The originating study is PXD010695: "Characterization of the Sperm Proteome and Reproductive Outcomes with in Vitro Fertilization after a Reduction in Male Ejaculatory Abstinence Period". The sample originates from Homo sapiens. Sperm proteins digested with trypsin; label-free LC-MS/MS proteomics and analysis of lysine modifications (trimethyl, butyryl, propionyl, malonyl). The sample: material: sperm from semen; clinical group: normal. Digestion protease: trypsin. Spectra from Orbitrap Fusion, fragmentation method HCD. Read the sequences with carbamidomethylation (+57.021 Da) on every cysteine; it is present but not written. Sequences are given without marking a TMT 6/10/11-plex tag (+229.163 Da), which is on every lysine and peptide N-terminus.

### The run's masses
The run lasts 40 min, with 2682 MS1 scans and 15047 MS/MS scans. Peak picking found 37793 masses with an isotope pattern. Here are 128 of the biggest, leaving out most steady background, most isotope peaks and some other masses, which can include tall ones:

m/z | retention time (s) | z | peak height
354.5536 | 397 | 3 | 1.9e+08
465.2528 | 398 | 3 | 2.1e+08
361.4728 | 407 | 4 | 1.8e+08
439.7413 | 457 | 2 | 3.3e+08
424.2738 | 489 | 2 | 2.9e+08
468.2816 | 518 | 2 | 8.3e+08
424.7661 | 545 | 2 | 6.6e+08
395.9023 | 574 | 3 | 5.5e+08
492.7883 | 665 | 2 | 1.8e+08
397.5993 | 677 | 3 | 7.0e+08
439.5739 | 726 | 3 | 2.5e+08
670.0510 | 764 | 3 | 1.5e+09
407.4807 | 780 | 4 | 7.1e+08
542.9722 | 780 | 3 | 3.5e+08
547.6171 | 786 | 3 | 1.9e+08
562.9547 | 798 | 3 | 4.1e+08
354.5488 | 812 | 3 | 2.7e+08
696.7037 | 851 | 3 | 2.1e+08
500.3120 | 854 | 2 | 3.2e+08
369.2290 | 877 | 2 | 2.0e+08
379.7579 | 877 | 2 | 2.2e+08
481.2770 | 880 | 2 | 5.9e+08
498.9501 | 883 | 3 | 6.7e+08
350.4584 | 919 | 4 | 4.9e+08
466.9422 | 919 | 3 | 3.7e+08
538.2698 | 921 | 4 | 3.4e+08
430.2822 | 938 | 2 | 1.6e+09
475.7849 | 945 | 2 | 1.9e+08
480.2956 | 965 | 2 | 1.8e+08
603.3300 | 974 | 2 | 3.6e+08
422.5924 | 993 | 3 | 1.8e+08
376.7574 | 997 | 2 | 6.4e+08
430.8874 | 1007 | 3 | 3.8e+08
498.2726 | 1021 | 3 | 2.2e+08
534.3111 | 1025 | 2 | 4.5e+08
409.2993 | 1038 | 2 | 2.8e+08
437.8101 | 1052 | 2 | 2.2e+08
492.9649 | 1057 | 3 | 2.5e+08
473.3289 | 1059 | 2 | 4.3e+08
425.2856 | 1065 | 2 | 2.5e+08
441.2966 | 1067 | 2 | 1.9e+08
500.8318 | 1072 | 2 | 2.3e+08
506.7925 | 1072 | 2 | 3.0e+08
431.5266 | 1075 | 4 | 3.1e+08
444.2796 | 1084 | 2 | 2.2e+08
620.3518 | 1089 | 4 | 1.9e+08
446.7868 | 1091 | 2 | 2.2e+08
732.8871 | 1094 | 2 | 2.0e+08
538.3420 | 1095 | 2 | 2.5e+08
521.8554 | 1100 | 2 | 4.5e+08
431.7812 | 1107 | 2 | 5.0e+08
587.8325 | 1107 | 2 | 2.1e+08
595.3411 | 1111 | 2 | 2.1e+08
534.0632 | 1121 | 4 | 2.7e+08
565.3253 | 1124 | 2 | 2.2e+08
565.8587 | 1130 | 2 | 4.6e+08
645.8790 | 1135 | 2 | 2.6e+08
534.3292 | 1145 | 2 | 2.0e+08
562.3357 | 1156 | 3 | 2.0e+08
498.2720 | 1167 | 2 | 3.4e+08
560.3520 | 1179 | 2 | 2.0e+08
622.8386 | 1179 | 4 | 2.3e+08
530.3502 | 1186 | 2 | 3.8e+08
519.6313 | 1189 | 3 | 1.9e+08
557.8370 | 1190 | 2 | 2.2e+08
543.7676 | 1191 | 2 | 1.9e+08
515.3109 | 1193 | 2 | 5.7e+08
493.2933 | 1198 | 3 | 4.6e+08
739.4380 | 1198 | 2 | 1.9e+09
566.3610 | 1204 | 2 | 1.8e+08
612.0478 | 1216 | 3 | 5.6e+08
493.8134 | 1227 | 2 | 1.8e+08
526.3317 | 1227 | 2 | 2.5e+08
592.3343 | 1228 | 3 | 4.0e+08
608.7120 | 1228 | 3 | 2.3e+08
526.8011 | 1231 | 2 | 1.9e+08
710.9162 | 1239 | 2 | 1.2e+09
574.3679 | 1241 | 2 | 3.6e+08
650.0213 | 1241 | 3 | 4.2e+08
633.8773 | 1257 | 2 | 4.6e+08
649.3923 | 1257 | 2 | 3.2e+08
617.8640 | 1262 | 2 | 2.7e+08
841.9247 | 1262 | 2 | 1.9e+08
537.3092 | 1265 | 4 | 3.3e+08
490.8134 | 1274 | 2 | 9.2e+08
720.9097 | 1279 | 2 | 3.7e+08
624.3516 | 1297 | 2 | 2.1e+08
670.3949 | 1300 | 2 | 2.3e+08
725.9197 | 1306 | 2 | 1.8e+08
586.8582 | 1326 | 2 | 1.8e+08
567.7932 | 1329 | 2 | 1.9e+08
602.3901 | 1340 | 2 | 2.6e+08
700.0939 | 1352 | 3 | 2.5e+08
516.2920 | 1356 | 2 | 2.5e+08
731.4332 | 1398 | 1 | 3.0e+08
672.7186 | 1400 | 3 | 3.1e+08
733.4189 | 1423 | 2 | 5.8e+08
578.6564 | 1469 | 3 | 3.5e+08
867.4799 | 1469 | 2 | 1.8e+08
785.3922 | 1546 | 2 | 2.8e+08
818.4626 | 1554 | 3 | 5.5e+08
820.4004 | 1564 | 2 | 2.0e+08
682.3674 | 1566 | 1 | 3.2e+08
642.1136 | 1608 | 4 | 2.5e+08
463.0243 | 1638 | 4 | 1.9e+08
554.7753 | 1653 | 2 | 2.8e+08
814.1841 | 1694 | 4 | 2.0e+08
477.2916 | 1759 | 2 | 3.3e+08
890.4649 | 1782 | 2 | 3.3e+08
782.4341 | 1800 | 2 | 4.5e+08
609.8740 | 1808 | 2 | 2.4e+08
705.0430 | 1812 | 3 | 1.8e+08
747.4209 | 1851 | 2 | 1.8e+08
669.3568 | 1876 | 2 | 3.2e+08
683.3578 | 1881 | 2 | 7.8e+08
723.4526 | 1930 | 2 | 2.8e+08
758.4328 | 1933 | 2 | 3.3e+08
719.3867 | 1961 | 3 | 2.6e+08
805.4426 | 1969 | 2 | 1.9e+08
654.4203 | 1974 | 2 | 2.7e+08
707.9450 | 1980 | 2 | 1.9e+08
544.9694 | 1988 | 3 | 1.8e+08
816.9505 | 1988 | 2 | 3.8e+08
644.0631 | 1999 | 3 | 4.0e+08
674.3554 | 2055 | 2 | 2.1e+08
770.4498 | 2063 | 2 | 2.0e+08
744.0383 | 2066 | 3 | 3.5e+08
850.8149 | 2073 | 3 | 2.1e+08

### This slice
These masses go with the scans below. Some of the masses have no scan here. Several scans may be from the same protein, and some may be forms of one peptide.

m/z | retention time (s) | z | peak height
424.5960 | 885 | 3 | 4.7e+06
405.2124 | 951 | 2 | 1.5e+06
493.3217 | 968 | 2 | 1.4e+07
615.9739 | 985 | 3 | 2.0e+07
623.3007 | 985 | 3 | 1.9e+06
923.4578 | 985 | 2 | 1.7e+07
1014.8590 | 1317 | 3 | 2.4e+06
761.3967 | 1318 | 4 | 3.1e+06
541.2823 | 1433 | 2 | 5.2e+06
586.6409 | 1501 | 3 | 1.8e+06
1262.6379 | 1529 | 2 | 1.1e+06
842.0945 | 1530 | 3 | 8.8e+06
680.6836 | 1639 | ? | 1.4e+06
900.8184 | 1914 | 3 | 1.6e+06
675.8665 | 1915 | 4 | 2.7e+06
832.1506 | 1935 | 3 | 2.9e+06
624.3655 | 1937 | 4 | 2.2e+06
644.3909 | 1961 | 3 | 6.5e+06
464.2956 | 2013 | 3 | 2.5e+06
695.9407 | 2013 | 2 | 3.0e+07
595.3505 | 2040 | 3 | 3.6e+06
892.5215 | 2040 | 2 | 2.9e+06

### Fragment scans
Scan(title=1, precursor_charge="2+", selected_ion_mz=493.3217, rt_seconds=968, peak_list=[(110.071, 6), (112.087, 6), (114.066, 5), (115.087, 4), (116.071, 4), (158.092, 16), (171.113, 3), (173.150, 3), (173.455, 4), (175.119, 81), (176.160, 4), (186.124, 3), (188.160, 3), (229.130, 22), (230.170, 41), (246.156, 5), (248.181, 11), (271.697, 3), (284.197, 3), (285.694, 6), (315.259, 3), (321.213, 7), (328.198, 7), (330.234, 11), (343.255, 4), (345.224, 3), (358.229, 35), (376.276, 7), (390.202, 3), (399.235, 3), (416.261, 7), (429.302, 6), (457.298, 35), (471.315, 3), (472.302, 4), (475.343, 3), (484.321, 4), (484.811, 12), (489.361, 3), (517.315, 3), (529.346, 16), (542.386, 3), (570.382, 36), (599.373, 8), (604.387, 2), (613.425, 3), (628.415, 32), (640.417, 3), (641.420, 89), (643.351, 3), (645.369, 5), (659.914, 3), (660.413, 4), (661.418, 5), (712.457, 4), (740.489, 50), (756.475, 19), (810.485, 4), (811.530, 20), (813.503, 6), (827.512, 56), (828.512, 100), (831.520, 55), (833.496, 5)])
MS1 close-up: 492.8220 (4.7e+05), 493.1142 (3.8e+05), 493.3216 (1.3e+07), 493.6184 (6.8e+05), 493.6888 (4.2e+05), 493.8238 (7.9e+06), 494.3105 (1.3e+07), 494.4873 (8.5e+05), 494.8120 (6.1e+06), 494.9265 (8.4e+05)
First choice: QVIAVAR
Match confidence: high, 99%
Source protein: Developmentally-regulated GTP-binding protein 2 (DRG2, P55039) (or a close relative)
Explained peaks: R-NH3 immonium at 112.09, y1-NH3 at 158.09, AV internal at 171.11, y1 at 175.12, y2-NH3 at 229.13, intact tag at 230.17, y2 at 246.16, VIA internal at 284.20, y3-NH3 at 328.20, a1 at 330.23, y3 at 345.22, b1 at 358.23, y4-NH3 at 399.24, y4 at 416.26, a2 at 429.30, b2 at 457.30, prec-H2O++ at 484.32, prec-NH3++ at 484.81, y5 at 529.35, a3 at 542.39, b3 at 570.38, a4 at 613.43, y6 at 628.42, b4 at 641.42, b5 at 740.49, b6 at 811.53

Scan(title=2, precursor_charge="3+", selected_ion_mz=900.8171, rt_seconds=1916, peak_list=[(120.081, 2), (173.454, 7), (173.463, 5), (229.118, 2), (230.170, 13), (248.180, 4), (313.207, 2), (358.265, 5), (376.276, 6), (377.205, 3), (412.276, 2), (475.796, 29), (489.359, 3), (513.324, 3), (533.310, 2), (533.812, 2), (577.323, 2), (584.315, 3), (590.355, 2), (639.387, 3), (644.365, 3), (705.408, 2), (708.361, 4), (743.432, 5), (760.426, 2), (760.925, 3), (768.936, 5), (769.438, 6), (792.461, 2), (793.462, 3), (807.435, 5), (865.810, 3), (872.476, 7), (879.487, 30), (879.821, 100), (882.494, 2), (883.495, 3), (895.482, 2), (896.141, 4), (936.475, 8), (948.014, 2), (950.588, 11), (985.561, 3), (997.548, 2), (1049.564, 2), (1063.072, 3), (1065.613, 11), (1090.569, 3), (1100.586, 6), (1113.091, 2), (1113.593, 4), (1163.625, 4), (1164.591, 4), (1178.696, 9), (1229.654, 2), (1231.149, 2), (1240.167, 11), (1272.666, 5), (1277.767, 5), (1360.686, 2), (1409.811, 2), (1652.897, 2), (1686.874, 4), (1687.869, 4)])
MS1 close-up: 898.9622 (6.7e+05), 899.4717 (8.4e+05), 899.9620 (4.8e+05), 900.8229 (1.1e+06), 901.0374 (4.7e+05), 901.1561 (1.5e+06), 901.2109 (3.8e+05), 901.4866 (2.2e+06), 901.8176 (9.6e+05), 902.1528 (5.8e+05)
First choice: M[+15.9949]VTMVEIDQMVIDGCKK
Match confidence: high, 99%
Source protein: Spermine synthase (SMS, P52788)
Explained peaks: intact tag at 230.17, y1-H2O at 358.27, y1 at 376.28, b1 at 377.21, b2-CH4SO at 412.28, y4++ at 475.80, b3-CH4SO at 513.32, y5++ at 533.31, y5++ isotope at 533.81, b3 at 577.32, y7++ at 639.39, b4-CH4SO at 644.37, b4 at 708.36, b5-CH4SO at 743.43, y9-NH3++ at 760.43, y9-NH3++ isotope at 760.93, y9++ at 768.94, y9++ isotope at 769.44, b5 at 807.44, b6-CH4SO at 872.48, prec-CH4SO+++ at 879.49, b6 at 936.48, y4 at 950.59, b7-CH4SO at 985.56, b7 at 1049.56, y5 at 1065.61, b8-CH4SO at 1100.59, y15++ at 1113.09, y15++ isotope at 1113.59, b8 at 1164.59, y6 at 1178.70, y7 at 1277.77, b13-CH4SO at 1686.87, b13-CH4SO isotope at 1687.87

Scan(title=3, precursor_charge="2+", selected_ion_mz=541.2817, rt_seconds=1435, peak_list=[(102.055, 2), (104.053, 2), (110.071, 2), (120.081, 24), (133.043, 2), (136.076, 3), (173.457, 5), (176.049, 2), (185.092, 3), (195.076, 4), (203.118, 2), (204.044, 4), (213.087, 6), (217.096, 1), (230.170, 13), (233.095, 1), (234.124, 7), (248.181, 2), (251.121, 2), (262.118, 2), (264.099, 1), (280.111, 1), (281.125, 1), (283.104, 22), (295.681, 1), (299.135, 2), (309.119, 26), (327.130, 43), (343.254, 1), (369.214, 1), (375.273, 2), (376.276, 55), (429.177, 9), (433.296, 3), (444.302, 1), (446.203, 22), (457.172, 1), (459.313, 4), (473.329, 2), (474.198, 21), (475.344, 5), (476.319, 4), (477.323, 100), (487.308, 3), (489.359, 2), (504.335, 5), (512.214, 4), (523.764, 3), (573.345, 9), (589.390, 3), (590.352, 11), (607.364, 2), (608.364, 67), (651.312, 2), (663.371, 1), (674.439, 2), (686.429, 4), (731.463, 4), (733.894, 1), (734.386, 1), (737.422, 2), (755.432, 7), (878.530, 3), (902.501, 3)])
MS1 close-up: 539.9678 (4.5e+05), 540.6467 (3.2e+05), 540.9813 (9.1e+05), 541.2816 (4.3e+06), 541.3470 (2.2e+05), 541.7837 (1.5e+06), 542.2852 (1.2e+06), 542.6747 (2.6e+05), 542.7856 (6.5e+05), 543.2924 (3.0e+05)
First choice: no reliable match

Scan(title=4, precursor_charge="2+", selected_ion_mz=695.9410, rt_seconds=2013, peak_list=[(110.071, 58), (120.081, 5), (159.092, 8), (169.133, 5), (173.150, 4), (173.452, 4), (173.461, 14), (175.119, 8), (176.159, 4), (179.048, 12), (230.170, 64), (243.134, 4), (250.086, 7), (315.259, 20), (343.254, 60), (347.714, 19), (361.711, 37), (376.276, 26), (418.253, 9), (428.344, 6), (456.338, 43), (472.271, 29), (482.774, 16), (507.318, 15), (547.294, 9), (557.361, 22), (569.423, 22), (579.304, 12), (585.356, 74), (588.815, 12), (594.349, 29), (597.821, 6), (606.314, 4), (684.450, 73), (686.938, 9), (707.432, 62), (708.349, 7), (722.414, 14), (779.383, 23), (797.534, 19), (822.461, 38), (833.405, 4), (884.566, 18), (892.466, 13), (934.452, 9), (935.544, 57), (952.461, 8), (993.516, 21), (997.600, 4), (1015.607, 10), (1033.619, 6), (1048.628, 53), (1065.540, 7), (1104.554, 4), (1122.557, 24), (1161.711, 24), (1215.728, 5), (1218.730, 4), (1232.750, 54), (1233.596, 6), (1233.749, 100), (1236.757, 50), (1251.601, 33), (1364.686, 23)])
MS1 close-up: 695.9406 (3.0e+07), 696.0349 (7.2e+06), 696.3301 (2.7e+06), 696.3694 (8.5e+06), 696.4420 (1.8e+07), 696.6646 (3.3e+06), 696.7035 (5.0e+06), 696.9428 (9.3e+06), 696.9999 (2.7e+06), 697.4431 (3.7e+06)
First choice: LILDLSMK
Match confidence: high, 99%
Source protein: Spermine synthase (SMS, P52788)
Explained peaks: intact tag at 230.17, a1 at 315.26, b1 at 343.25, y1 at 376.28, a2 at 428.34, b2 at 456.34, y2 at 507.32, b3 at 569.42, y3 at 594.35, b4 at 684.45, prec-H2O++ at 686.94, y4 at 707.43, b5 at 797.53, y5 at 822.46, b6 at 884.57, y6 at 935.54, b7-H2O at 997.60, b7 at 1015.61, y7 at 1048.63
Likely co-fragmented peptide: GANLHLEETLAEFWAR [z=3] - y1 at 175.12, b3 at 472.27, y4 at 579.30, b4 at 585.36, y5 at 708.35, b5 at 722.41, y6 at 779.38, y7 at 892.47, y8 at 993.52, y9 at 1122.56, y10 at 1251.60, y11 at 1364.69

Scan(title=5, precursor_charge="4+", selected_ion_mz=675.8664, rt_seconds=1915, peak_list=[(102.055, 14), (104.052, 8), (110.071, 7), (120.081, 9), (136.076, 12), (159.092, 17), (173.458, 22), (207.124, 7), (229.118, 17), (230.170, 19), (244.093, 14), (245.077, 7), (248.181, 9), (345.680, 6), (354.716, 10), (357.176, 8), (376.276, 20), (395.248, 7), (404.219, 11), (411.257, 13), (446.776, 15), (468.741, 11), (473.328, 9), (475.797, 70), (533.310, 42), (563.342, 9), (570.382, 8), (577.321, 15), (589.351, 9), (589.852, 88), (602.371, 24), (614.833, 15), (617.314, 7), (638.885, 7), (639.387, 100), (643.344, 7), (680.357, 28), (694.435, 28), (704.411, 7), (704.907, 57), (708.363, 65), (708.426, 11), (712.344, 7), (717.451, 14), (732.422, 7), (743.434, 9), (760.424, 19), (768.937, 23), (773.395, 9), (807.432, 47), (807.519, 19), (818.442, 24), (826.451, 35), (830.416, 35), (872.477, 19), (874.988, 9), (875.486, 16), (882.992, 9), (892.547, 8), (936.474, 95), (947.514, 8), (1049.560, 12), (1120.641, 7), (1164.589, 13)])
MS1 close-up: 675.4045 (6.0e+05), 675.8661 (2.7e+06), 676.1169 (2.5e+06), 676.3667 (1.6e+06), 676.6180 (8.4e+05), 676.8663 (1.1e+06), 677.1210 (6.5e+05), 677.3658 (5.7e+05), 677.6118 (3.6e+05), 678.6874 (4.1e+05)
Same neutral mass as scan 2, in a different charge state and at about the same time. The peaks in common include scan 2's b6, b7, b8, y1, y4++, y5++, y7++ and y9++.
First choice: M[+15.9949]VTMVEIDQMVIDGCKK
Match confidence: high, 99%
Source protein: Spermine synthase (SMS, P52788)
Explained peaks: E immonium at 102.06, M immonium at 104.05, VE internal at 229.12, intact tag at 230.17, DQ internal at 244.09, IDQ internal at 357.18, y1 at 376.28, y4++ at 475.80, y5++ at 533.31, b3 at 577.32, y6++ at 589.85, y7++ at 639.39, y8++ at 704.91, b4 at 708.36, b5-CH4SO at 743.43, y9-NH3++ at 760.42, y9++ at 768.94, b5 at 807.43, y10++ at 826.45, b6-CH4SO at 872.48, y11++ at 882.99, b6 at 936.47, y12++ at 947.51, b7 at 1049.56, b8 at 1164.59

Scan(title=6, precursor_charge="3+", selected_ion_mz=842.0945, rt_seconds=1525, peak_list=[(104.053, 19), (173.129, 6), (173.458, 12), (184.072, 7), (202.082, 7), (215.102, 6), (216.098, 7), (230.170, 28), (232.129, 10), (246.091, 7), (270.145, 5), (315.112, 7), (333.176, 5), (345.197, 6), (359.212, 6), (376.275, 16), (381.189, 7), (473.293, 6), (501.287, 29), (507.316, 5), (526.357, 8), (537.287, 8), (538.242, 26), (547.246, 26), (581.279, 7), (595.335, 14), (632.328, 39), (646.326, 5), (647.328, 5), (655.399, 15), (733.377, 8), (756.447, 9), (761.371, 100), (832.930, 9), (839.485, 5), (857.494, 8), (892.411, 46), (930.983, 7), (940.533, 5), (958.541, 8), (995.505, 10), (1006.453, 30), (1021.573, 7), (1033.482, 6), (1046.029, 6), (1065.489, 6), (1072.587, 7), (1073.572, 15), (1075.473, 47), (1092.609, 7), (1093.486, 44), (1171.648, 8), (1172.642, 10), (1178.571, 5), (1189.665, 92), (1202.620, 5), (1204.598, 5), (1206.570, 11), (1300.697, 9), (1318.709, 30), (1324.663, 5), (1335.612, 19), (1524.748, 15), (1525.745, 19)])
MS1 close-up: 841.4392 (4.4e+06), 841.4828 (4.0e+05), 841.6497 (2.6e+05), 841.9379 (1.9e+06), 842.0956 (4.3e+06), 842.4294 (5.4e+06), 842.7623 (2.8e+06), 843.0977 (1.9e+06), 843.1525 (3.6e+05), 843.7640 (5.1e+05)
First choice: DGVMEMNSIEPAKETTTNV
Match confidence: high, 99%
Source protein: Solute carrier family 2, facilitated glucose transporter member 3 (SLC2A3, P11169)
Explained peaks: M immonium at 104.05, NS-H2O internal at 184.07, NS internal at 202.08, y2-NH3 at 215.10, TN internal at 216.10, intact tag at 230.17, y2 at 232.13, MN internal at 246.09, y3 at 333.18, b1 at 345.20, a3 at 473.29, b3 at 501.29, PAK internal at 526.36, y9++ at 595.34, b4 at 632.33, EPAK internal at 655.40, a5 at 733.38, PAKET internal at 756.45, b5 at 761.37, PAKETT internal at 857.49, b6 at 892.41, b13++ at 930.98, b14++ at 995.51, b7 at 1006.45, y7 at 1021.57, b15++ at 1046.03, a8 at 1065.49, b8-H2O at 1075.47, y8 at 1092.61, b8 at 1093.49, y9-H2O at 1171.65, y9-NH3 at 1172.64, a9 at 1178.57, y9 at 1189.67, b9 at 1206.57, y10-H2O at 1300.70, y10 at 1318.71, b10 at 1335.61

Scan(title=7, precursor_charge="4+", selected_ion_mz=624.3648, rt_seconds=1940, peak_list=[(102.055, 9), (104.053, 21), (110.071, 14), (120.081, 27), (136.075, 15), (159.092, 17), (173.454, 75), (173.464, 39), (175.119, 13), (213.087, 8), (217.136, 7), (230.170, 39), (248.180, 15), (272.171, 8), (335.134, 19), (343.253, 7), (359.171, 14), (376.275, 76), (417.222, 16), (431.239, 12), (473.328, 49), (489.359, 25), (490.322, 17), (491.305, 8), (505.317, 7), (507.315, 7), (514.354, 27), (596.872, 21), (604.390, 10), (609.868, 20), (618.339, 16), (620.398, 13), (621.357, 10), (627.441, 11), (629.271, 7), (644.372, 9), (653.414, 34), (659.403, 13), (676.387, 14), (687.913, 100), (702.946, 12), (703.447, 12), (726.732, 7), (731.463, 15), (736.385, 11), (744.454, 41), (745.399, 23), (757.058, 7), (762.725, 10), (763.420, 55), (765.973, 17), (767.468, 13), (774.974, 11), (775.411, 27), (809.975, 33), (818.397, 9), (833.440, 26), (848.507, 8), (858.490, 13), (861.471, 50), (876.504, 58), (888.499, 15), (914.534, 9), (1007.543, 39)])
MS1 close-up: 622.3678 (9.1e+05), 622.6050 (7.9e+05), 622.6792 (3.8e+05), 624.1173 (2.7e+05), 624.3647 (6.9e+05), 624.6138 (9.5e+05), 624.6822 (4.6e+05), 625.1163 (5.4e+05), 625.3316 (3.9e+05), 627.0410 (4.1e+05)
First choice: IFGESIMIGVKPCIDK
Match confidence: high, 99%
Source protein: Nucleoporin NUP35 (NUP35, Q8NFH5)
Explained peaks: E immonium at 102.06, M immonium at 104.05, F immonium at 120.08, intact tag at 230.17, b1 at 343.25, y1 at 376.28, y5++ at 431.24, b2 at 490.32, y2 at 491.31, GVK internal at 514.35, y3 at 604.39, y6++ at 609.87, IGVK internal at 627.44, y7++ at 659.40, b4 at 676.39, y8++ at 687.91, y9++ at 744.45, b5 at 763.42, y10++ at 809.98, a6 at 848.51, b6-H2O at 858.49, y5 at 861.47, b6 at 876.50, b7 at 1007.54

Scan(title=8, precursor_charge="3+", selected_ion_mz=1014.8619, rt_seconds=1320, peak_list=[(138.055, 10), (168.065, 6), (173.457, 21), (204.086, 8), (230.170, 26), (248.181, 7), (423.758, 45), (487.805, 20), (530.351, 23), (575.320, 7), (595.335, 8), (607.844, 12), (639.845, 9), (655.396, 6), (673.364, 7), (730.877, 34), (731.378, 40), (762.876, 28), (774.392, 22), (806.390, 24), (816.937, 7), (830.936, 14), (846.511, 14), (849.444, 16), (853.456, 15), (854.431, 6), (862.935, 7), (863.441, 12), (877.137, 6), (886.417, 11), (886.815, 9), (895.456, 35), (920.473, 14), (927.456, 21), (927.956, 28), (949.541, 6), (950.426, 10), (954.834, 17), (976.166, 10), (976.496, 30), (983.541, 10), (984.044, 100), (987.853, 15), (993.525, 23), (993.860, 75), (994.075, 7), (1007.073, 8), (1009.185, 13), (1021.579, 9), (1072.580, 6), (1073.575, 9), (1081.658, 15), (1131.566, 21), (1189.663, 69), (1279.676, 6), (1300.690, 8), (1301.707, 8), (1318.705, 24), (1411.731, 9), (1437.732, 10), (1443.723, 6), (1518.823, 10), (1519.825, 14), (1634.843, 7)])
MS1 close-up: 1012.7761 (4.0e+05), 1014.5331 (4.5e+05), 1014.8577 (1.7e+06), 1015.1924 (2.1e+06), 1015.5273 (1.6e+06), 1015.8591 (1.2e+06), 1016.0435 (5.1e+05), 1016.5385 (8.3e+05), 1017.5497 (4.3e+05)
Relative to scan 6, the neutral mass is about 518.30 Da heavier. Shared peaks include that scan's y7, y9, y9++ and y10.
First choice: SGKDGVM[+15.9949]EMN[+0.9840]SIEPAKETTTNV
Match confidence: fairly high, 85%
Close rivals: something else (very low, 15%)
Source protein: Solute carrier family 2, facilitated glucose transporter member 3 (SLC2A3, P11169)
Explained peaks: intact tag at 230.17, b4++ at 423.76, b7++ at 575.32, y9++ at 595.34, b8++ at 639.85, EPAK internal at 655.40, b10++ at 762.88, b11++ at 806.39, b4 at 846.51, b12++ at 862.94, b12++ isotope at 863.44, b13++ at 927.46, b13++ isotope at 927.96, prec-CH4SO+++ at 993.53, prec-CH4SO+++ isotope at 993.86, prec-NH3+++ at 1009.19, y7 at 1021.58, y9 at 1189.66, y10-H2O at 1300.69, y10 at 1318.71, y12 at 1518.82, y12 isotope at 1519.83

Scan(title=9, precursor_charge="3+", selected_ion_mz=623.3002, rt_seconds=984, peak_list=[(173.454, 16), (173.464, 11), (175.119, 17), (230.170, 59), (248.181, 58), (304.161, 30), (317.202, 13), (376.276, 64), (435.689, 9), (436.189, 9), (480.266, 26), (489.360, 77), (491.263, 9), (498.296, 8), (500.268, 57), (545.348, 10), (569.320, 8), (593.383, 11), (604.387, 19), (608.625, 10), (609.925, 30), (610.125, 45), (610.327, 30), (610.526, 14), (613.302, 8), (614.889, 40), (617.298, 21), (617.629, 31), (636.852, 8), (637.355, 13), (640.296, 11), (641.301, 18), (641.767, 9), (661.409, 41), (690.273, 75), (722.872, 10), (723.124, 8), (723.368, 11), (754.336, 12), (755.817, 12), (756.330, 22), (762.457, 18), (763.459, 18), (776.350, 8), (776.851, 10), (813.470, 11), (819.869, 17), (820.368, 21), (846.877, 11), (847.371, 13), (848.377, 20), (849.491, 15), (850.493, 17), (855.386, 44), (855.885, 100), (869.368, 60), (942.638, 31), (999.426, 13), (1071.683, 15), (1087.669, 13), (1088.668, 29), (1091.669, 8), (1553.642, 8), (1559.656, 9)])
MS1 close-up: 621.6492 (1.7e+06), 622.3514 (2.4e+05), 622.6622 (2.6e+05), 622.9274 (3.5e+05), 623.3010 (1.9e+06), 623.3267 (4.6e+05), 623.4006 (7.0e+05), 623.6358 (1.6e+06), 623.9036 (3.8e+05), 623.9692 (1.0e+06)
First choice: unknown

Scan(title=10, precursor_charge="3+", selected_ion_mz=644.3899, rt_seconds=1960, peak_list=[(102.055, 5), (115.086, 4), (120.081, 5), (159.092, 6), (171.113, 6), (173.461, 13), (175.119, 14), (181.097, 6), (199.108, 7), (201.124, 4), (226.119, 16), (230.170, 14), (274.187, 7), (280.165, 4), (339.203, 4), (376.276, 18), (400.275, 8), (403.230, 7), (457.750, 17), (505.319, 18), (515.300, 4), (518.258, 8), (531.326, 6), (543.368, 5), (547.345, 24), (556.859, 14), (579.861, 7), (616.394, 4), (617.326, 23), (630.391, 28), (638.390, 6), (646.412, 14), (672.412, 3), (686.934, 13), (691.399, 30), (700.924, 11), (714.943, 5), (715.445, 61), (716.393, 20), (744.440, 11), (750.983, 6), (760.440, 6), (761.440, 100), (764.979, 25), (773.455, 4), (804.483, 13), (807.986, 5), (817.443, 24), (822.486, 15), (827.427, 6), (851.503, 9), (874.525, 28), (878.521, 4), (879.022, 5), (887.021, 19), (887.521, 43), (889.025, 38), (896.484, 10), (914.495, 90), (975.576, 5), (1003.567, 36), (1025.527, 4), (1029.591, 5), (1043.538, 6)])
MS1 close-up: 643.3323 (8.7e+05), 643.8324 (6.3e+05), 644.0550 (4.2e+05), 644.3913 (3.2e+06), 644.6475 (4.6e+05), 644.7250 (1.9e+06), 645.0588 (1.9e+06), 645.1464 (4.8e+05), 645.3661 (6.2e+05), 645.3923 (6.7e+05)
First choice: SLLEKELESVGIR
Match confidence: fairly high, 90%
Source protein: Developmentally-regulated GTP-binding protein 2 (DRG2, P55039)
Explained peaks: E immonium at 102.06, y1 at 175.12, intact tag at 230.17, y5 at 531.33, b3 at 543.37, b6++ at 579.86, prec-H2O+++ at 638.39, b4 at 672.41, b8++ at 700.92, b9++ at 744.44, y7 at 773.46, y12++ at 807.99, b11++ at 822.49, b12++ at 879.02

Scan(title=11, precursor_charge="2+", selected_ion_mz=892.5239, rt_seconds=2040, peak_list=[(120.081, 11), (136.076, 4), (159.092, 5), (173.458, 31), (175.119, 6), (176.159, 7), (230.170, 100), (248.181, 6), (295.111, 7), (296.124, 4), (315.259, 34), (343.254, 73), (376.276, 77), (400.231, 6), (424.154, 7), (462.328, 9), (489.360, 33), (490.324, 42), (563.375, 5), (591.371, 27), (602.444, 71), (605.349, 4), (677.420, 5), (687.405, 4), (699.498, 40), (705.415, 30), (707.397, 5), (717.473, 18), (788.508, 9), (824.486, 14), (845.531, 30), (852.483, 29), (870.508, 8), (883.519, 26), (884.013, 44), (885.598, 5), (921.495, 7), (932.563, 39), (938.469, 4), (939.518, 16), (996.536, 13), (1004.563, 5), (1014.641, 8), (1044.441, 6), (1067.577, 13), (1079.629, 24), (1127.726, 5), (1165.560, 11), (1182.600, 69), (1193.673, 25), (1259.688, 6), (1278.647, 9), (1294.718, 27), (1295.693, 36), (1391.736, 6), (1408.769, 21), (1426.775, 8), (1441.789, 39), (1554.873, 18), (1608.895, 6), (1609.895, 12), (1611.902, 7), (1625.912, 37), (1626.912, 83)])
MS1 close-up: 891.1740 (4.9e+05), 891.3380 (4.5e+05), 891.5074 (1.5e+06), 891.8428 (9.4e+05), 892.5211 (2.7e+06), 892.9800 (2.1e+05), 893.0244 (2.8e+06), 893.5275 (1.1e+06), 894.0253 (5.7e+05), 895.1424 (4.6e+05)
First choice: LFTNFSGADLLK
Match confidence: high, 99%
Source protein: Alpha-globin transcription factor CP2 (TFCP2, Q12800)
Explained peaks: F immonium at 120.08, intact tag at 230.17, a1 at 315.26, b1 at 343.25, y1 at 376.28, a2 at 462.33, y2 at 489.36, b2 at 490.32, a3 at 563.38, b3 at 591.37, y3 at 602.44, a4 at 677.42, b4-H2O at 687.41, b4 at 705.42, y4 at 717.47, y5 at 788.51, a5 at 824.49, y6 at 845.53, b5 at 852.48, prec-H2O++ at 883.52, prec-NH3++ at 884.01, y7 at 932.56, b6 at 939.52, b7 at 996.54, b8 at 1067.58, y8 at 1079.63, b9 at 1182.60, y9 at 1193.67, b10-NH3 at 1278.65, y10 at 1294.72, b10 at 1295.69, b11-NH3 at 1391.74, b11 at 1408.77, y11 at 1441.79

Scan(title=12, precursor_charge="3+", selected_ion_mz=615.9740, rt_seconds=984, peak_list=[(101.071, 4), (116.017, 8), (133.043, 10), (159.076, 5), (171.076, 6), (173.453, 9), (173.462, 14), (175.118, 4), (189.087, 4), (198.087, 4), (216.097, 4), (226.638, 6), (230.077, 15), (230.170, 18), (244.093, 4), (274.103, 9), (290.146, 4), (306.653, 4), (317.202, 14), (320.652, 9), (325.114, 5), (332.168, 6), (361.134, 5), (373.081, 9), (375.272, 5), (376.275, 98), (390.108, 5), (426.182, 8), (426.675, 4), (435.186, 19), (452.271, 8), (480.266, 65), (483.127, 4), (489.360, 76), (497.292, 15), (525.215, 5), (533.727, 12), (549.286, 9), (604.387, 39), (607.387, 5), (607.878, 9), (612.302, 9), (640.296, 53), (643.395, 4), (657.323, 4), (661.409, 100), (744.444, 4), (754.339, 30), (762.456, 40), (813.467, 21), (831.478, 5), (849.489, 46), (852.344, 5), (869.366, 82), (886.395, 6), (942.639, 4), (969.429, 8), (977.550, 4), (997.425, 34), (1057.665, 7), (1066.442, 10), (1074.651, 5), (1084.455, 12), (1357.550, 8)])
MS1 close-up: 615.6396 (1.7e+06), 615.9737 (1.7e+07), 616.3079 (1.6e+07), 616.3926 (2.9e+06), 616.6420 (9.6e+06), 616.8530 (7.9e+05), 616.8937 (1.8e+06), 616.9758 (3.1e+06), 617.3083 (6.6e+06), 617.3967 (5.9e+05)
First choice: SYCNDQSTGDIK
Match confidence: high, 99%
Source protein: Hypoxanthine-guanine phosphoribosyltransferase (HPRT1, P00492)
Explained peaks: Q immonium at 101.07, C(cam) immonium at 133.04, TG internal at 159.08, ST-H2O internal at 171.08, ST internal at 189.09, QS-H2O internal at 198.09, QS internal at 216.10, ND internal at 230.08, intact tag at 230.17, DQ internal at 244.09, TGD internal at 274.10, b1 at 317.20, STGD internal at 361.13, y1 at 376.28, CND internal at 390.11, a2 at 452.27, b2 at 480.27, y2 at 489.36, y3 at 604.39, a3 at 612.30, b3 at 640.30, y4-H2O at 643.40, y4 at 661.41, y5-H2O at 744.44, b4 at 754.34, y5 at 762.46, y6-H2O at 831.48, y6 at 849.49, b5-NH3 at 852.34, b5 at 869.37, a6 at 969.43, y7 at 977.55, b6 at 997.43, b7-H2O at 1066.44, b7 at 1084.46, b10 at 1357.55

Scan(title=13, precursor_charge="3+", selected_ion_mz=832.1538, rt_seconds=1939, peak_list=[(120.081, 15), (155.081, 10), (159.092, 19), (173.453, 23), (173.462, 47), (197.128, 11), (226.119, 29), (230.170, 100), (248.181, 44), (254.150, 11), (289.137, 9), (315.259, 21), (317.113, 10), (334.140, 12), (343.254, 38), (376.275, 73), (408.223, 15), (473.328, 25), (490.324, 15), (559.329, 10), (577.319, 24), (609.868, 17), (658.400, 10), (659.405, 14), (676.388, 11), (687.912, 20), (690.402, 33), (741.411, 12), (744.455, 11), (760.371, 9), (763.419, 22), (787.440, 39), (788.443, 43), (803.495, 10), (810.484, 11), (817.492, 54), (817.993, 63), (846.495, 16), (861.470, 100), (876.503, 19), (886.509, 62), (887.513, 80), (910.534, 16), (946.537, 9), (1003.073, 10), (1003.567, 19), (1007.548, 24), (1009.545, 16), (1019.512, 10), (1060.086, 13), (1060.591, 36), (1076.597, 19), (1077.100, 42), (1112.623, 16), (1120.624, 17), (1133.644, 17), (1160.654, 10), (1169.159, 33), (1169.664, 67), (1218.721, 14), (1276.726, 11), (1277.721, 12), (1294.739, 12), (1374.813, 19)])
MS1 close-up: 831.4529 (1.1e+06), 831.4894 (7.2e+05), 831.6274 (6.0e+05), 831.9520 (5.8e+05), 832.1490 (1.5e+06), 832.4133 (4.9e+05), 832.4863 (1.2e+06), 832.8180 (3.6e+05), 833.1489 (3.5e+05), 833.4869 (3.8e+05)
The same neutral mass as scan 7, in a different charge state and at about the same time. Shared peaks include that scan's b6, b7, y1, y5, y6++, y7++, y8++ and y9++.
First choice: IFGESIMIGVKPCIDK
Match confidence: high, 99%
Source protein: Nucleoporin NUP35 (NUP35, Q8NFH5)
Explained peaks: F immonium at 120.08, intact tag at 230.17, a1 at 315.26, FGE internal at 334.14, b1 at 343.25, y1 at 376.28, b2 at 490.32, y6++ at 609.87, y7++ at 659.41, b4 at 676.39, y8++ at 687.91, y9++ at 744.46, b5 at 763.42, b11++ at 817.49, b11++ isotope at 817.99, y5 at 861.47, b6 at 876.50, y14++ at 1003.07, y14++ isotope at 1003.57, b7 at 1007.55, b15++ at 1060.09, y15++ at 1076.60, y15++ isotope at 1077.10, b8 at 1120.62, y6 at 1218.72, b10 at 1276.73, b10 isotope at 1277.72, y8 at 1374.81

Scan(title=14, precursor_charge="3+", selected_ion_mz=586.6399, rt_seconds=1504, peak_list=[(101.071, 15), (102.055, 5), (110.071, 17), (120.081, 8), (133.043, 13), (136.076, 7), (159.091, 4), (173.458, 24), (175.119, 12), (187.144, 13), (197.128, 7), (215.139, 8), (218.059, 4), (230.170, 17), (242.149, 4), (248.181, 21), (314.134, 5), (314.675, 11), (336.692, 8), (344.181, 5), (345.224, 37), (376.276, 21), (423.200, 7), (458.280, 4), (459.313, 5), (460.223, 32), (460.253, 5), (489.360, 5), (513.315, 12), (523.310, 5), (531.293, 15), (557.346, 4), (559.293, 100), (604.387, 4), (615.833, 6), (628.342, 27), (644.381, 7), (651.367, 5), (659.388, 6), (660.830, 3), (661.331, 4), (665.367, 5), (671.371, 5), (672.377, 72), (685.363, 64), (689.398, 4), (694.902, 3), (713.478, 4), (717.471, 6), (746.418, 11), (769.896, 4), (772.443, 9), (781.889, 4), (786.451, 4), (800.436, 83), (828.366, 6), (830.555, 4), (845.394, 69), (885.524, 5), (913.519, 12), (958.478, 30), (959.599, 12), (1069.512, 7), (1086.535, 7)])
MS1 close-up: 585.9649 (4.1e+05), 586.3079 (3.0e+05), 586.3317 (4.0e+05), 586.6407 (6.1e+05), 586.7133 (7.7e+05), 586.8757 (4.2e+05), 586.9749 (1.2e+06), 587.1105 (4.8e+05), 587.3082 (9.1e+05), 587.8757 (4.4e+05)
First choice: DDVIQICGPADGIR
Match confidence: fairly high, 90%
Close rivals: DDLVQICGPADGIR (very low, 5%)
More than one peptide fits the precursor and some of the fragments.
Source protein: Alpha-globin transcription factor CP2 (TFCP2, Q12800)
Explained peaks (top candidate): Q immonium at 101.07, C(cam) immonium at 133.04, y1 at 175.12, CG internal at 218.06, intact tag at 230.17, IQ internal at 242.15, y6++ at 314.68, y3 at 345.22, y8++ at 423.20, b2 at 460.22, y4 at 460.25, y5 at 531.29, b3 at 559.29, y6 at 628.34, a4 at 644.38, b4 at 672.38, y7 at 685.36, a5 at 772.44, b5 at 800.44, y8-NH3 at 828.37, y8 at 845.39, a6 at 885.52, b6 at 913.52, y9 at 958.48, y10-NH3 at 1069.51, y10 at 1086.54

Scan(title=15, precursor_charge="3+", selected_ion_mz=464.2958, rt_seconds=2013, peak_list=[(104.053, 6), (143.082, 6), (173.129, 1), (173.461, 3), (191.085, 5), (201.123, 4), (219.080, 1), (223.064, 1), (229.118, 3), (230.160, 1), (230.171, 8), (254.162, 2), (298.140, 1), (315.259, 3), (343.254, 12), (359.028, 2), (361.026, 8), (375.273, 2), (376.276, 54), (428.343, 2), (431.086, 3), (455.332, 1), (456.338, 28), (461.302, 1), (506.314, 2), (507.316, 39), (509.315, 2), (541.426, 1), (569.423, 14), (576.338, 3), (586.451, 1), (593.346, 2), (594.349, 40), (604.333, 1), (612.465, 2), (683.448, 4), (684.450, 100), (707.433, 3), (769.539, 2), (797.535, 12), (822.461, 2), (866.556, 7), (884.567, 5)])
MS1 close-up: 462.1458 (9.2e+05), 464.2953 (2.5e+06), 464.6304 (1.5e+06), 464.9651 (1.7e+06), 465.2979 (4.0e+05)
Same neutral mass as scan 4, in a different charge state and at about the same time. The peaks in common include scan 4's b4, b5, b6, y1, y2, y3, y4 and y5.
First choice: LILDLSMK
Match confidence: high, 99%
Source protein: Spermine synthase (SMS, P52788)
Explained peaks: M immonium at 104.05, LS-CO internal at 173.13, SM-CO internal at 191.09, LS internal at 201.12, SM internal at 219.08, LD internal at 229.12, intact tag at 230.17, y2++ at 254.16, a1 at 315.26, b1 at 343.25, y1 at 376.28, a2 at 428.34, b2 at 456.34, y2 at 507.32, a3 at 541.43, b3 at 569.42, y3-H2O at 576.34, y3 at 594.35, b4 at 684.45, y4 at 707.43, a5 at 769.54, b5 at 797.54, y5 at 822.46, b6-H2O at 866.56, b6 at 884.57

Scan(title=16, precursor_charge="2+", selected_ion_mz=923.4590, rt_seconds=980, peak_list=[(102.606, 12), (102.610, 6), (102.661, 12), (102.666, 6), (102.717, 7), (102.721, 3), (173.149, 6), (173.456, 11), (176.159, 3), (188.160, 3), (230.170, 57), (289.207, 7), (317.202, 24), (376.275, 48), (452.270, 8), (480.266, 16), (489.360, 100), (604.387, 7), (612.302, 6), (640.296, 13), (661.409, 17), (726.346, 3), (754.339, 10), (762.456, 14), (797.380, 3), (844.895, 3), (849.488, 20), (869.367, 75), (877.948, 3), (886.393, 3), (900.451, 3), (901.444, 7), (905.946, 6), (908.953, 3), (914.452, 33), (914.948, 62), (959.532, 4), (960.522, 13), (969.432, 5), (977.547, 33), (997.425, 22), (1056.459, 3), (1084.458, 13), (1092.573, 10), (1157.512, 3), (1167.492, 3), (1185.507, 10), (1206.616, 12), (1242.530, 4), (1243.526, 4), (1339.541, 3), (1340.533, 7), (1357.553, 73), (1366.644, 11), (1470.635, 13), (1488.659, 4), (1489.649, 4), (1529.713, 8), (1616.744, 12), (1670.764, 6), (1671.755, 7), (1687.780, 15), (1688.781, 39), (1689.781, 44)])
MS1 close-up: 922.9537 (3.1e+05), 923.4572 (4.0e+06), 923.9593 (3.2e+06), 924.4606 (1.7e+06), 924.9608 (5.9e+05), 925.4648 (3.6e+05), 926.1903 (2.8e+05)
Same neutral mass as scan 12, in a different charge state and at about the same time. Recurring here: that scan's b10, y1, y2, y3, y4, y5, y6 and y7.
First choice: SYCNDQSTGDIK
Match confidence: high, 99%
Source protein: Hypoxanthine-guanine phosphoribosyltransferase (HPRT1, P00492)
Explained peaks: intact tag at 230.17, a1 at 289.21, b1 at 317.20, y1 at 376.28, a2 at 452.27, b2 at 480.27, y2 at 489.36, y3 at 604.39, a3 at 612.30, b3 at 640.30, y4 at 661.41, a4 at 726.35, b4 at 754.34, y5 at 762.46, y6 at 849.49, b5 at 869.37, prec-H2O++ at 914.45, prec-NH3++ at 914.95, y7-H2O at 959.53, y7-NH3 at 960.52, a6 at 969.43, y7 at 977.55, b6 at 997.43, a7 at 1056.46, b7 at 1084.46, y8 at 1092.57, a8 at 1157.51, b8-H2O at 1167.49, b8 at 1185.51, y9 at 1206.62, b9 at 1242.53, b9 isotope at 1243.53, b10-H2O at 1339.54, b10-NH3 at 1340.53, b10 at 1357.55, y10 at 1366.64, b11 at 1470.64, y11 at 1529.71

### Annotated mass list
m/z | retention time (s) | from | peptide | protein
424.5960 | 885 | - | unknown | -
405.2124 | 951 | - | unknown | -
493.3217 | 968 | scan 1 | QVIAVAR | DRG2 (or a close relative)
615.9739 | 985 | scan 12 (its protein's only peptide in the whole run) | SYCNDQSTGDIK | HPRT1 (rests on one peptide)
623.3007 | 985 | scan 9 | unknown | -
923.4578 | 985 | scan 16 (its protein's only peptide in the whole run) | SYCNDQSTGDIK | HPRT1 (rests on one peptide)
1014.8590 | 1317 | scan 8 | SGKDGVM[+15.9949]EMN[+0.9840]SIEPAKETTTNV | SLC2A3
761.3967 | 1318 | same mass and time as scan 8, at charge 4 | SGKDGVM[+15.9949]EMN[+0.9840]SIEPAKETTTNV | SLC2A3
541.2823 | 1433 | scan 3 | unknown | -
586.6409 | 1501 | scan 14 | DDVIQICGPADGIR | TFCP2
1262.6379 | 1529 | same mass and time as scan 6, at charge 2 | DGVMEMNSIEPAKETTTNV | SLC2A3
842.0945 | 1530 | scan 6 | DGVMEMNSIEPAKETTTNV | SLC2A3
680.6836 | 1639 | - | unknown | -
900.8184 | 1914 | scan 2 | M[+15.9949]VTMVEIDQMVIDGCKK | SMS
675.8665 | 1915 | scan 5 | M[+15.9949]VTMVEIDQMVIDGCKK | SMS
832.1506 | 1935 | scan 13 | IFGESIMIGVKPCIDK | NUP35
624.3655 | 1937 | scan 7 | IFGESIMIGVKPCIDK | NUP35
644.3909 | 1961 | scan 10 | SLLEKELESVGIR | DRG2
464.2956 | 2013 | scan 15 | LILDLSMK | SMS
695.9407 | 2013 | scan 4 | LILDLSMK | SMS
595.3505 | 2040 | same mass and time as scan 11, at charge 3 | LFTNFSGADLLK | TFCP2
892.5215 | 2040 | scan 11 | LFTNFSGADLLK | TFCP2

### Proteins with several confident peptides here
- Scans 1 and 10: 2 peptides of Developmentally-regulated GTP-binding protein 2 (DRG2, P55039). These scans cover residues 132-138 and 157-169 of its 364 residues. 1 of the peptides could also come from a close relative.
- Scans 2, 4, 5 and 15: 2 peptides of Spermine synthase (SMS, P52788). These scans cover residues 215-231 and 297-304 of its 366 residues.
- Scans 6 and 8: 2 peptides of Solute carrier family 2, facilitated glucose transporter member 3 (SLC2A3, P11169). These scans cover residues 475-496 of its 496 residues.
- Scans 11 and 14: 2 peptides of Alpha-globin transcription factor CP2 (TFCP2, Q12800). These scans cover residues 348-359 and 363-376 of its 502 residues.